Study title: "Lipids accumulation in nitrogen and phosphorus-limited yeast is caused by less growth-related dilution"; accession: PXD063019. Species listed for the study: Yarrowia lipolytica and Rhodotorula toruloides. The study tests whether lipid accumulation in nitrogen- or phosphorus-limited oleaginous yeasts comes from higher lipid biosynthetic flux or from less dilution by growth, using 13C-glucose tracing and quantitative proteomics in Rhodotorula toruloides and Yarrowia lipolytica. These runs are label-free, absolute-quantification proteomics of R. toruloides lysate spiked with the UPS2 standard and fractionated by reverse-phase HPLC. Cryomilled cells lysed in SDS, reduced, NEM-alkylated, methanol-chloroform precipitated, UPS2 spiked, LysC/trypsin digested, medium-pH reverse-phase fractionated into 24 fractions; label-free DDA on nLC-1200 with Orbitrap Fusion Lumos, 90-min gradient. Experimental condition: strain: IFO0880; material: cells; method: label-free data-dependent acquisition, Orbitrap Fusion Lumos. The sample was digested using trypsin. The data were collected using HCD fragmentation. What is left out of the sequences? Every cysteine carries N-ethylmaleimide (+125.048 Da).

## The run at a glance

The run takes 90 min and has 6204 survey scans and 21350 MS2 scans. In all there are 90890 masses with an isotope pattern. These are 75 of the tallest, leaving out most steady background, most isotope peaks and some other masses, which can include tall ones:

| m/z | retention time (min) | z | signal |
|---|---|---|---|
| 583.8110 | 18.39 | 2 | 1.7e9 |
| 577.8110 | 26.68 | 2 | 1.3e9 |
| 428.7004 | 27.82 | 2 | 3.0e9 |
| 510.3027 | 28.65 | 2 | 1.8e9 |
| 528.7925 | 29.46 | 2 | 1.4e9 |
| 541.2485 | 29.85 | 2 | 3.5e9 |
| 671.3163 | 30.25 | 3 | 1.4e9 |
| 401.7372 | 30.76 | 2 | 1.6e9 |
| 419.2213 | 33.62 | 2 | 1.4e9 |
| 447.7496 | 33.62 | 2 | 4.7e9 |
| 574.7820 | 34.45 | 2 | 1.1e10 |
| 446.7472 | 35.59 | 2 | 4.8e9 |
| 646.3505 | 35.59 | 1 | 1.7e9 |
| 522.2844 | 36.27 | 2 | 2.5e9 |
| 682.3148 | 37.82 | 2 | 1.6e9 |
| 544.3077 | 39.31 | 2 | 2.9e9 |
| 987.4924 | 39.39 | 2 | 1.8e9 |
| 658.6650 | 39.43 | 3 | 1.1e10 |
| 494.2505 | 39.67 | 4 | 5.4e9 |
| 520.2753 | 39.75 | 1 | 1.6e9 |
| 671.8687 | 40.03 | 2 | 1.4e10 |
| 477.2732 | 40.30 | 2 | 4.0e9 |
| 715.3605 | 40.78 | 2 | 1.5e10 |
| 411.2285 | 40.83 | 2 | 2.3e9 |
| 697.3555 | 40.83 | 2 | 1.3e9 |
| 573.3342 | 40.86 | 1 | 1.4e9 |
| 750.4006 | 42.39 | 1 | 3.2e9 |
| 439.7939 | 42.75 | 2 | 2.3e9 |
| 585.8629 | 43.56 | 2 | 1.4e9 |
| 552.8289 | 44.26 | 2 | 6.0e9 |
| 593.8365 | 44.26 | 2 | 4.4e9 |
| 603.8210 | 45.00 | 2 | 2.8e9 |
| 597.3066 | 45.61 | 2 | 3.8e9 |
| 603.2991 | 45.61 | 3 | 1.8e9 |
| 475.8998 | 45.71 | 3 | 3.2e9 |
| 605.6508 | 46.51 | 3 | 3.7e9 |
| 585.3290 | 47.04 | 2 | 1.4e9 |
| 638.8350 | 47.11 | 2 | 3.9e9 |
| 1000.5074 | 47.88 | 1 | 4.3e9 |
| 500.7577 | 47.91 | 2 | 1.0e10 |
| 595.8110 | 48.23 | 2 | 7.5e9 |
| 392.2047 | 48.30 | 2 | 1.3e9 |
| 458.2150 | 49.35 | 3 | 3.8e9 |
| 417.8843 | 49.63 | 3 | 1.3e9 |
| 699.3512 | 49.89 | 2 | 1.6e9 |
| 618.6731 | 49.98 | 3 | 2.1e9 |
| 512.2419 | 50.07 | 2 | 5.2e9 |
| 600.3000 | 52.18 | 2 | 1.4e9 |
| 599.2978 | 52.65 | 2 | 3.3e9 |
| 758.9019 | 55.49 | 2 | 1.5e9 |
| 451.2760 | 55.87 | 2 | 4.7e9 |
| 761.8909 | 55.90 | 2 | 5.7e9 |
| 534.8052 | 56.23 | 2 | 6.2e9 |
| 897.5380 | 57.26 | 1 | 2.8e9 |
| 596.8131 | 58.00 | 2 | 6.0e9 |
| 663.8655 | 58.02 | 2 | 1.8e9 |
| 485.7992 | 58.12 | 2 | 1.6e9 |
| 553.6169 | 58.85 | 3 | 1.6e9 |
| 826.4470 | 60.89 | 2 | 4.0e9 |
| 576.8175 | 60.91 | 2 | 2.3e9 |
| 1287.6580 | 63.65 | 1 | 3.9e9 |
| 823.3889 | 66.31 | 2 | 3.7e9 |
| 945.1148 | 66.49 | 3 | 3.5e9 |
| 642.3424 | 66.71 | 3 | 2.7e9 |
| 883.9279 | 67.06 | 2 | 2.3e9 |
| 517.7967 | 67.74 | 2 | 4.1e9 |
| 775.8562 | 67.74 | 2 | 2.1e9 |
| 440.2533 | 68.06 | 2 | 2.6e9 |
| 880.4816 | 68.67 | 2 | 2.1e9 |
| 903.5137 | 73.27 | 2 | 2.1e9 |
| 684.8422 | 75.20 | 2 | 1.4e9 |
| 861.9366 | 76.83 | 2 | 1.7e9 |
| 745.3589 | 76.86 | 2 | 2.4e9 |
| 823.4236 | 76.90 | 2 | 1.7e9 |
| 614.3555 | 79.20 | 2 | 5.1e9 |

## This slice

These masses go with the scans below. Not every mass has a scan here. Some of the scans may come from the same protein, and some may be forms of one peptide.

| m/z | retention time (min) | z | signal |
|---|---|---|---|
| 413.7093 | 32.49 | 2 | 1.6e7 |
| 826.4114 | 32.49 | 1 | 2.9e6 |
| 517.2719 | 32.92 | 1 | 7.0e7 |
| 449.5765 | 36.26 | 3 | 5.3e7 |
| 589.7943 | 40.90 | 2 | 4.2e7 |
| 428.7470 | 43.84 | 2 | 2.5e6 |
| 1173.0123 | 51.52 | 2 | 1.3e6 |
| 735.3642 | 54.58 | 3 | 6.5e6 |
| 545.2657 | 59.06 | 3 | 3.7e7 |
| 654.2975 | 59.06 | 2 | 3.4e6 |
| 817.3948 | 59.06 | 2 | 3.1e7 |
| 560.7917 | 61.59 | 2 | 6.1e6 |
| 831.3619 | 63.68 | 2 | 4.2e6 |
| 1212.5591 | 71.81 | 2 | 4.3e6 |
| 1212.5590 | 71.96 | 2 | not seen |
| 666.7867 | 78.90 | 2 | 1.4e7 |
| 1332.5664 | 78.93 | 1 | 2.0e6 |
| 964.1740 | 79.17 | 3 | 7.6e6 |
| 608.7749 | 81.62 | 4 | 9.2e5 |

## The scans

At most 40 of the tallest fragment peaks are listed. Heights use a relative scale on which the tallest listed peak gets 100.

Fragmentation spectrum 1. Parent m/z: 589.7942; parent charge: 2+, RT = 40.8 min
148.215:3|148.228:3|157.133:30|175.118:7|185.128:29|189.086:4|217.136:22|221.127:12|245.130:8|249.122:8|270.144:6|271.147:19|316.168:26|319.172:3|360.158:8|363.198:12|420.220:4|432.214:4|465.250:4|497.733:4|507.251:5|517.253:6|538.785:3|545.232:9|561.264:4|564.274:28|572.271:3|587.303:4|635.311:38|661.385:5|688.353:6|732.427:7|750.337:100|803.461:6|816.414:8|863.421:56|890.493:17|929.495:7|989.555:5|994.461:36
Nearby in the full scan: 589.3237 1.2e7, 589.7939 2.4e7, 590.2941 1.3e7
Leading candidate: ALMIDAGSTGSR
Estimated probability: 99%
Protein: guanosine-diphosphatase (FGENESH: predicted gene_11.102, A0A0K3CMQ3)
Ion assignments: 157.133 a2, 175.118 y1, 185.128 b2, 189.086 internal ST, 217.136 internal LM-CO, 245.130 internal LM, 316.168 b3, 319.172 y3, 360.158 internal MID, 420.220 y4, 432.214 y9^2, 497.733 y10^2, 507.251 y5, 564.274 y6, 635.311 y7, 750.337 y8, 863.421 y9, 994.461 y10

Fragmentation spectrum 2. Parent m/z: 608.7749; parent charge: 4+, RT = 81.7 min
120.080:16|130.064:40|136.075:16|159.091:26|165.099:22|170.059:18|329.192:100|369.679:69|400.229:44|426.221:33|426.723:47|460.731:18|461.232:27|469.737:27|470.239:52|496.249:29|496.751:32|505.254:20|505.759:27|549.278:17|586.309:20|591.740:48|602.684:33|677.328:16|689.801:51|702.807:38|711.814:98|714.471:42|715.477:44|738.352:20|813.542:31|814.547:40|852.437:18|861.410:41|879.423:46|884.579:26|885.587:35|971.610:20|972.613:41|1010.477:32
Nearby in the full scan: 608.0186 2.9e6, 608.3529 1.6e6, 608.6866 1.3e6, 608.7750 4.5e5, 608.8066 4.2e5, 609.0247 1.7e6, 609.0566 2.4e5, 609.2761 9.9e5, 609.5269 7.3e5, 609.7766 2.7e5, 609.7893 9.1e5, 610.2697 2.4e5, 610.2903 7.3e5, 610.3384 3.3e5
Leading candidate: YPSFISPSMPVPTSSEDWAPGR with an aluminium ion in place of three protons (+23.958 Da) (unlocalised)
Estimated probability: 40%
Could also be: something unlisted (confidence 60%)
Protein: Squalene synthase (FGENESH: predicted gene_9.285, A0A0K3CJE1), if the peptide is right
Ion assignments: 120.080 immonium F, 136.075 immonium Y, 159.091 immonium W, 165.099 y3^2, 329.192 y3, 400.229 y4, 586.309 y5, 677.328 b6-H2O, 702.807 y13-H2O^2, 711.814 y13^2, 861.410 b8-H2O, 879.423 b8

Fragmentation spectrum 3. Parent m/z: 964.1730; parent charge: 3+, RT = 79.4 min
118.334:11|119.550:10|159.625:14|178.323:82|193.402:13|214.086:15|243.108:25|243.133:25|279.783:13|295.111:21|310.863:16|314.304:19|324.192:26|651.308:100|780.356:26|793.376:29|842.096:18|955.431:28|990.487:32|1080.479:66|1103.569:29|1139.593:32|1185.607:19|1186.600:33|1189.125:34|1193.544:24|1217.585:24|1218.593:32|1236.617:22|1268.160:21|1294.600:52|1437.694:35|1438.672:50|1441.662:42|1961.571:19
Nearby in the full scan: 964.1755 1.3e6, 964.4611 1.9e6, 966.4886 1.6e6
Leading candidate: unidentified

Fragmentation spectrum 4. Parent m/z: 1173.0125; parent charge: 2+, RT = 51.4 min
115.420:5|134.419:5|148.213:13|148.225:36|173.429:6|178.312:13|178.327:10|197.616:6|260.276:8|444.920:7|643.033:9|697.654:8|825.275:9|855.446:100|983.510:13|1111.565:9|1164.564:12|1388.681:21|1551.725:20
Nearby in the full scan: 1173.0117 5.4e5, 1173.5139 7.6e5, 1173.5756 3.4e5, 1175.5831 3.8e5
Leading candidate: GDGSQEGYYGGYQQPPGPFQGR
Estimated probability: 60%
Could also be: something unlisted (confidence 40%)
Protein: 1,3-beta-glucan synthase (RHTO0S_02e07580g, A0A061AQ45), if the peptide is right
Ion assignments: 855.446 y8, 983.510 y9, 1111.565 y10, 1388.681 y13, 1551.725 y14

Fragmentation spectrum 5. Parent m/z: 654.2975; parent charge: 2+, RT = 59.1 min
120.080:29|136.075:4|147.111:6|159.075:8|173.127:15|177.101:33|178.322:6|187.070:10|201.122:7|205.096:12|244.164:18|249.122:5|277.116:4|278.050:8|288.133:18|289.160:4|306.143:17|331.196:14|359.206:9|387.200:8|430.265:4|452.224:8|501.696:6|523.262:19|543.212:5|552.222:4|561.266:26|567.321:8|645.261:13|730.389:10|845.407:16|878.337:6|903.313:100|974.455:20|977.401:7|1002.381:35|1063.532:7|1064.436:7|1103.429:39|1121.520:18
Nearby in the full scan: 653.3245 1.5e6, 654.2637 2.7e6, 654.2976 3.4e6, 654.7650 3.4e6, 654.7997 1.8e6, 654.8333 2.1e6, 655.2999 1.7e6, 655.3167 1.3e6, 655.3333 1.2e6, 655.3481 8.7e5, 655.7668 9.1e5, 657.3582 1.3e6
Leading candidate: GEFEDYHVSPK
Estimated probability: 99%
Protein: 1,3-beta-glucan synthase (RHTO0S_02e07580g, A0A061AQ45)
Ion assignments: 120.080 immonium F, 136.075 immonium Y, 147.111 y1, 159.075 a2, 187.070 b2, 244.164 y2, 306.143 a3, 331.196 y3, 430.265 y4, 561.266 y9^2, 567.321 y5, 730.389 y6, 845.407 y7, 878.337 b7, 974.455 y8, 977.401 b8, 1064.436 b9, 1121.520 y9

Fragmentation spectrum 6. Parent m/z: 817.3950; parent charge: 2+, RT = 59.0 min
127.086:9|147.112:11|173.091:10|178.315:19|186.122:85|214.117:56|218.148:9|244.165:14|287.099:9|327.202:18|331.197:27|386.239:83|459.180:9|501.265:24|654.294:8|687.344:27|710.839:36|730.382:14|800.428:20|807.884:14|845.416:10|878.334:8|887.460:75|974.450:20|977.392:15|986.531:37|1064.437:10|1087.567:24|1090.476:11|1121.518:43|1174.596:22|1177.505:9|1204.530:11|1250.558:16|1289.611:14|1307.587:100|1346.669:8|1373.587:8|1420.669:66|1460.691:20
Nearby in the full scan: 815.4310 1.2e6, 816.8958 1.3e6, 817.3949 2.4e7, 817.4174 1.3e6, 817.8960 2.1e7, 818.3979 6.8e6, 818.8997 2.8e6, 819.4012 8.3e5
Compared with scan 5, the neutral mass is about 326.19 Da heavier. The two peak together, so the shorter may have broken off the longer in the ion source. Recurring here: scan 5's y1, y2, y3, y6, y7, y8 and y9. Shifted by that mass: scan 5's b7 to 1204.530 (b10 here).
Leading candidate: NVLGEFEDYHVSPK
Estimated probability: 99%
Protein: 1,3-beta-glucan synthase (RHTO0S_02e07580g, A0A061AQ45)
Ion assignments: 147.112 y1, 186.122 a2, 214.117 b2, 244.165 y2, 327.202 b3, 331.197 y3, 654.294 y11^2, 710.839 y12^2, 730.382 y6, 845.416 y7, 974.450 y8, 1121.518 y9, 1204.530 b10, 1250.558 y10, 1307.587 y11, 1373.587 b12-NH3, 1420.669 y12

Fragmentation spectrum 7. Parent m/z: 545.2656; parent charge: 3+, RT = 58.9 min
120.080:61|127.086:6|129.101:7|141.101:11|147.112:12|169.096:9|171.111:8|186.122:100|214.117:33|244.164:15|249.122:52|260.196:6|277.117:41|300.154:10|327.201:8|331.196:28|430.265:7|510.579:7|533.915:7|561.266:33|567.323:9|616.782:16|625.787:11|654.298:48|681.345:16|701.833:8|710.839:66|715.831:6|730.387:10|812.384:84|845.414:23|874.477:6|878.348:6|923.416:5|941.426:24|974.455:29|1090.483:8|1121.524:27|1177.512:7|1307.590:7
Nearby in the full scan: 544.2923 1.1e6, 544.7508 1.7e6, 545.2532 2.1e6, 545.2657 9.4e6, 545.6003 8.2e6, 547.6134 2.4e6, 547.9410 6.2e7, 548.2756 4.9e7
Same neutral mass as scan 6, at another charge and at about the same time. Shared peaks include that scan's y3, y6, y7, y8, y9, y11, y11^2 and y12^2.
Leading candidate: NVLGEFEDYHVSPK
Estimated probability: 99%
Protein: 1,3-beta-glucan synthase (RHTO0S_02e07580g, A0A061AQ45)
Ion assignments: 120.080 immonium F, 129.101 y1-H2O, 147.112 y1, 171.111 internal LG, 186.122 a2, 214.117 b2, 244.164 y2, 249.122 internal EF-CO, 277.117 internal EF, 300.154 internal LGE, 327.201 b3, 331.196 y3, 430.265 y4, 561.266 y9^2, 567.323 y5, 616.782 y10-H2O^2, 625.787 y10^2, 654.298 y11^2, 701.833 y12-H2O^2, 710.839 y12^2, 730.387 y6, 845.414 y7, 974.455 y8, 1121.524 y9, 1307.590 y11

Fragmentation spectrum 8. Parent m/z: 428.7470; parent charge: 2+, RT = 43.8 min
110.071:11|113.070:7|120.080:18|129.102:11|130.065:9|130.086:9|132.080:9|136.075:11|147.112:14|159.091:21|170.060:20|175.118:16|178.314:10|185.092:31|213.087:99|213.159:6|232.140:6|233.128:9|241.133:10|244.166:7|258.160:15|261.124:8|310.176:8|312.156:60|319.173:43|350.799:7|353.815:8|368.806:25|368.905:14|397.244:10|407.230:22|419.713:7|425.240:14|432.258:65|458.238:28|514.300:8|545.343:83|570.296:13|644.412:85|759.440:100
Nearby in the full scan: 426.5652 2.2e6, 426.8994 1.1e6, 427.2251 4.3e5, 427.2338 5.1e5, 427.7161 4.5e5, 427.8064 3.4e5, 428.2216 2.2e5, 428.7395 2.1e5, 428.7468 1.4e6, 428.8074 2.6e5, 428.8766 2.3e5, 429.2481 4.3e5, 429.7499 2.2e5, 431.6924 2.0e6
Leading candidate: none found

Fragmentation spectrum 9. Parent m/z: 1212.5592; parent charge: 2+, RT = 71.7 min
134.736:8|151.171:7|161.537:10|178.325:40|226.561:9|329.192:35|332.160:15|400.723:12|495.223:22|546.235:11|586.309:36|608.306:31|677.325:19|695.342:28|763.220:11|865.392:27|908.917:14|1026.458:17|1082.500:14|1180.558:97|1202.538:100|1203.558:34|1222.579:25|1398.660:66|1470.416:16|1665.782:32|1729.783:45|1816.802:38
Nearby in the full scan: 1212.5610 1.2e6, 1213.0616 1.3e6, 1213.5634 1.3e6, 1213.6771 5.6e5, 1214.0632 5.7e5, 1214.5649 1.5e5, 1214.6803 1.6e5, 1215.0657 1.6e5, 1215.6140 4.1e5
Leading candidate: YPSFISPSM[+15.9949]PVPTSSEDWAPGR
Estimated probability: 90%
Protein: Squalene synthase (FGENESH: predicted gene_9.285, A0A0K3CJE1)
Ion assignments: 329.192 y3, 332.160 internal PSF, 495.223 b4, 586.309 y5, 608.306 b5, 677.325 b6-H2O, 695.342 b6, 865.392 y16^2, 908.917 y17^2, 1026.458 b9, 1082.500 y20^2, 1180.558 parent-CH4SO^2, 1202.538 y11, 1203.558 parent-H2O^2, 1222.579 b11, 1398.660 y13, 1665.782 y16-CH4SO, 1729.783 y16, 1816.802 y17

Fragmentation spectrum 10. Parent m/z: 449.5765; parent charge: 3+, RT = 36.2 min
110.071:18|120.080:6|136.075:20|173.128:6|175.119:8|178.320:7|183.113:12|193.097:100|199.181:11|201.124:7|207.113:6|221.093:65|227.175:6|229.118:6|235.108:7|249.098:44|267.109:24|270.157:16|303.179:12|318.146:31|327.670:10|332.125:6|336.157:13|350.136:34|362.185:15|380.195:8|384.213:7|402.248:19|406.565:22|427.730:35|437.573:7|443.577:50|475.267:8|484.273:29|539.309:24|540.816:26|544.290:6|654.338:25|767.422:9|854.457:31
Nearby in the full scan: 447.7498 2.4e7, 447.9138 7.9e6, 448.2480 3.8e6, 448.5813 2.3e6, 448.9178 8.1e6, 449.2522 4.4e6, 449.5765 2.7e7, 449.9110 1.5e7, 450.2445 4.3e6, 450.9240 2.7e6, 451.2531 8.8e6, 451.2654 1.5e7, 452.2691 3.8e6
Leading candidate: EHLLSIDHVQR
Estimated probability: 99%
Protein: 1,3-beta-glucan synthase (RHTO0S_02e07580g, A0A061AQ45)
Ion assignments: 110.071 immonium H, 173.128 internal LS-CO, 175.119 y1, 183.113 internal LS-H2O, 199.181 internal LL-CO, 201.124 internal LS, 227.175 internal LL, 229.118 internal ID, 249.098 b2-H2O, 267.109 b2, 270.157 y4^2, 303.179 y2, 327.670 y5^2, 362.185 b3-H2O, 380.195 b3, 384.213 y6^2, 402.248 y3, 406.565 y10^3, 427.730 y7^2, 443.577 parent-H2O^3, 475.267 b4-H2O, 484.273 y8^2, 539.309 y4, 540.816 y9^2, 654.338 y5, 767.422 y6, 854.457 y7

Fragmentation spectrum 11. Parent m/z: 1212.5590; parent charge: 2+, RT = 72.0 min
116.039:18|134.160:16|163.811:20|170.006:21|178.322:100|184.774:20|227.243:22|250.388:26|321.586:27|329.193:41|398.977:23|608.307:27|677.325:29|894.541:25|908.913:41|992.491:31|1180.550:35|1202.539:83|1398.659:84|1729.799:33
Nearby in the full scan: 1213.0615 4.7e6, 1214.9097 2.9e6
Same precursor as scan 9 and at about the same time. Recurring here: that scan's b5, y3, y11, y13, y16 and y17^2.
Leading candidate: YPSFISPSM[+15.9949]PVPTSSEDWAPGR
Estimated probability: 60%
Could also be: something unlisted (confidence 40%)
Protein: Squalene synthase (FGENESH: predicted gene_9.285, A0A0K3CJE1), if the peptide is right
Ion assignments: 329.193 y3, 608.307 b5, 677.325 b6-H2O, 908.913 y17^2, 1202.539 y11, 1398.659 y13, 1729.799 y16

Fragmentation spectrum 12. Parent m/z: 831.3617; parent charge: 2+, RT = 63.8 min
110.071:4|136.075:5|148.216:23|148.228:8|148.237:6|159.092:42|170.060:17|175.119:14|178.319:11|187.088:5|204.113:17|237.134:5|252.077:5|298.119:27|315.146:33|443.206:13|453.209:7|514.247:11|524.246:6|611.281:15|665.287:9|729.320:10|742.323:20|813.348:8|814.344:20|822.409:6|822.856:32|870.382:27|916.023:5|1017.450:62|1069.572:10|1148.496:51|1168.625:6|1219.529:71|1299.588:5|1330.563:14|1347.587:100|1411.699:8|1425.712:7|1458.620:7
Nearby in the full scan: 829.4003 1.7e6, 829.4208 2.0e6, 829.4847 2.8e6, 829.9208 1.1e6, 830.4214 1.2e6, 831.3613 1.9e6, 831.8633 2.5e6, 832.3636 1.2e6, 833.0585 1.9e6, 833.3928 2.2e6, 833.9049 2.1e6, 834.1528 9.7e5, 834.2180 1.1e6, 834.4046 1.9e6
Leading candidate: WQQAMFQMSAYDR
Estimated probability: 99%
Protein: 1,3-beta-glucan synthase (RHTO0S_02e07580g, A0A061AQ45)
Ion assignments: 136.075 immonium Y, 159.092 immonium W, 175.119 y1, 298.119 b2-NH3, 315.146 b2, 443.206 b3, 453.209 y3, 514.247 b4, 524.246 y4, 611.281 y5, 665.287 y11-H2O^2, 729.320 y12-H2O^2, 742.323 y6, 822.856 parent-NH3^2, 870.382 y7, 1017.450 y8, 1148.496 y9, 1219.529 y10, 1330.563 y11-NH3, 1347.587 y11, 1458.620 y12-NH3

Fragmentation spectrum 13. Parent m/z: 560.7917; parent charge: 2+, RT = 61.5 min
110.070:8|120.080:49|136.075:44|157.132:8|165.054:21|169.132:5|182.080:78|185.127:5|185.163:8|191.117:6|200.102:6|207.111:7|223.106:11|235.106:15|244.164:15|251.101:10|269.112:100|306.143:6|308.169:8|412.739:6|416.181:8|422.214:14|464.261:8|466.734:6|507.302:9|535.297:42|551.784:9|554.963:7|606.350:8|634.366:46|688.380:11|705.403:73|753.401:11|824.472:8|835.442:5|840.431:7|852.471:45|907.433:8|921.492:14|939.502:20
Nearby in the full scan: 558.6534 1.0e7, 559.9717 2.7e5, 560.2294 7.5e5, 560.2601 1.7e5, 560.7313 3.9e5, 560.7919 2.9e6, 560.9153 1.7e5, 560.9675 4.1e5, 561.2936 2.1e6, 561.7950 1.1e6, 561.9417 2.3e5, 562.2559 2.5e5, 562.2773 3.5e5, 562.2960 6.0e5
Leading candidate: AVHNLVAFSY
Estimated probability: 99%
Protein: guanosine-diphosphatase (FGENESH: predicted gene_11.102, A0A0K3CMQ3)
Ion assignments: 110.070 immonium H, 120.080 immonium F, 136.075 immonium Y, 182.080 y1, 207.111 internal FS-CO, 235.106 internal FS, 251.101 y2-H2O, 269.112 y2, 306.143 internal AFS, 308.169 b3, 416.181 y3, 422.214 b4, 464.261 internal VHNL, 466.734 y8-H2O^2, 507.302 a5, 535.297 b5, 551.784 parent-H2O^2, 634.366 b6, 688.380 b7-NH3, 705.403 b7, 824.472 a8, 835.442 b8-NH3, 852.471 b8, 921.492 b9-H2O, 939.502 b9

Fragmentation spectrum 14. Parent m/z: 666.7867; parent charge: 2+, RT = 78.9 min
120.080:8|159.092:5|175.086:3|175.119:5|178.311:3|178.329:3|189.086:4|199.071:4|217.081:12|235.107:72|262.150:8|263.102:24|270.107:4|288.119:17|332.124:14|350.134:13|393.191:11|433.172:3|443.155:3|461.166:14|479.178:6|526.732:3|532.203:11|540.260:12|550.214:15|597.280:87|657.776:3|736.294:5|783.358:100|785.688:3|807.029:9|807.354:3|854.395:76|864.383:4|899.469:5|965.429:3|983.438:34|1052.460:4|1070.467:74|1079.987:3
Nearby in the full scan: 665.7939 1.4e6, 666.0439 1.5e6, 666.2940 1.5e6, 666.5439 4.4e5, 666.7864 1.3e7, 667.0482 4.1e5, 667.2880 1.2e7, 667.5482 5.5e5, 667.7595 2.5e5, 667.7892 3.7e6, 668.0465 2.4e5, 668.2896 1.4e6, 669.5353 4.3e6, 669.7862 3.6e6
Leading candidate: DFSEAWGFMSR
Estimated probability: 99%
Protein: 4a-hydroxytetrahydrobiopterin dehydratase (RHTO0S_06e03906g, A0A061B1X7)
Ion assignments: 120.080 immonium F, 159.092 immonium W, 175.119 y1, 189.086 internal SE-CO, 199.071 internal SE-H2O, 217.081 internal SE, 235.107 a2, 262.150 y2, 263.102 b2, 270.107 internal SEA-H2O, 288.119 internal SEA, 332.124 b3-H2O, 350.134 b3, 393.191 y3, 461.166 b4-H2O, 479.178 b4, 526.732 y9-H2O^2, 532.203 b5-H2O, 540.260 y4, 550.214 b5, 597.280 y5, 657.776 parent-H2O^2, 736.294 b6, 783.358 y6, 854.395 y7, 965.429 y8-H2O, 983.438 y8, 1052.460 y9-H2O, 1070.467 y9

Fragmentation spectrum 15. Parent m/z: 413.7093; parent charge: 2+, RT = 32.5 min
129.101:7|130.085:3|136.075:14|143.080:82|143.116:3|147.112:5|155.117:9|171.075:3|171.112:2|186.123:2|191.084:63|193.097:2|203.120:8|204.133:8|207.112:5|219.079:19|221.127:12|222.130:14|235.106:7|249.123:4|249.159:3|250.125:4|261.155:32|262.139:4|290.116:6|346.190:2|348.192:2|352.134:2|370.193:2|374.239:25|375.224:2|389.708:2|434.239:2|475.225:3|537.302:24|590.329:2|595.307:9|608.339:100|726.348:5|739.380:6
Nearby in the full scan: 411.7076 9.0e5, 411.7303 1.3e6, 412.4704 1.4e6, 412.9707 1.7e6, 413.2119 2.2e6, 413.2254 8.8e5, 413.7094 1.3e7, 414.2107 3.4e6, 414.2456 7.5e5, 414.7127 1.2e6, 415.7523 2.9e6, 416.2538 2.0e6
Leading candidate: SMAYLGGK
Estimated probability: 99%
Protein: 1,3-beta-glucan synthase (RHTO0S_02e07580g, A0A061AQ45)
Ion assignments: 129.101 y1-H2O, 130.085 y1-NH3, 136.075 immonium Y, 143.116 internal LG-CO, 147.112 y1, 171.112 internal LG, 186.123 y2-H2O, 191.084 a2, 204.133 y2, 207.112 internal AY-CO, 219.079 b2, 235.106 internal AY, 261.155 y3, 290.116 b3, 348.192 internal AYL, 370.193 y7^2, 374.239 y4, 537.302 y5, 608.339 y6, 739.380 y7

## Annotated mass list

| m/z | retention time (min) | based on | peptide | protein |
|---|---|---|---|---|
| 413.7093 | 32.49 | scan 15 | SMAYLGGK | 1,3-beta-glucan synthase (A0A061AQ45) |
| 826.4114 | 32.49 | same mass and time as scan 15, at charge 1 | SMAYLGGK | 1,3-beta-glucan synthase (A0A061AQ45) |
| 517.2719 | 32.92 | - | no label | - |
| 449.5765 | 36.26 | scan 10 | EHLLSIDHVQR | 1,3-beta-glucan synthase (A0A061AQ45) |
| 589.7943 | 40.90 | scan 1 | ALMIDAGSTGSR | guanosine-diphosphatase (A0A0K3CMQ3) |
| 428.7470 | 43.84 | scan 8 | no label | - |
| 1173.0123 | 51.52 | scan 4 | GDGSQEGYYGGYQQPPGPFQGR (uncertain) | 1,3-beta-glucan synthase (A0A061AQ45), if the peptide is right |
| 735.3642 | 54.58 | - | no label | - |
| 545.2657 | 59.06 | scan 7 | NVLGEFEDYHVSPK | 1,3-beta-glucan synthase (A0A061AQ45) |
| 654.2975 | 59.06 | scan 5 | GEFEDYHVSPK | 1,3-beta-glucan synthase (A0A061AQ45) |
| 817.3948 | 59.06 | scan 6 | NVLGEFEDYHVSPK | 1,3-beta-glucan synthase (A0A061AQ45) |
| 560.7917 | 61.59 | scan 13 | AVHNLVAFSY | guanosine-diphosphatase (A0A0K3CMQ3) |
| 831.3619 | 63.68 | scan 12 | WQQAMFQMSAYDR | 1,3-beta-glucan synthase (A0A061AQ45) |
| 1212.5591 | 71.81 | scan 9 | YPSFISPSM[+15.9949]PVPTSSEDWAPGR | Squalene synthase (A0A0K3CJE1) |
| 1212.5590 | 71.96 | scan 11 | YPSFISPSM[+15.9949]PVPTSSEDWAPGR (uncertain) | Squalene synthase (A0A0K3CJE1), if the peptide is right |
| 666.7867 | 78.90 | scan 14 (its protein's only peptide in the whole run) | DFSEAWGFMSR | 4a-hydroxytetrahydrobiopterin dehydratase (A0A061B1X7) (rests on one peptide) |
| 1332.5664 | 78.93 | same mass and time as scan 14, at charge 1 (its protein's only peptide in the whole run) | DFSEAWGFMSR | 4a-hydroxytetrahydrobiopterin dehydratase (A0A061B1X7) (rests on one peptide) |
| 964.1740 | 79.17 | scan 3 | no label | - |
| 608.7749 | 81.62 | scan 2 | YPSFISPSMPVPTSSEDWAPGR and an aluminium ion in place of three protons (+23.958 Da), position not fixed by the fragments (only a guess) | Squalene synthase (A0A0K3CJE1), if the peptide is right |

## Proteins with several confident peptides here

- Scans 1 and 13: 2 peptides of guanosine-diphosphatase (FGENESH: predicted gene_11.102, A0A0K3CMQ3). These scans cover residues 136-147 and 347-356 of its 566 residues.
- Scans 5, 6, 7, 10, 12 and 15: 5 peptides of 1,3-beta-glucan synthase (RHTO0S_02e07580g, A0A061AQ45). These scans cover residues 244-256, 712-722, 1056-1069 and 1120-1127 of its 1761 residues. Scan 4 may belong here too.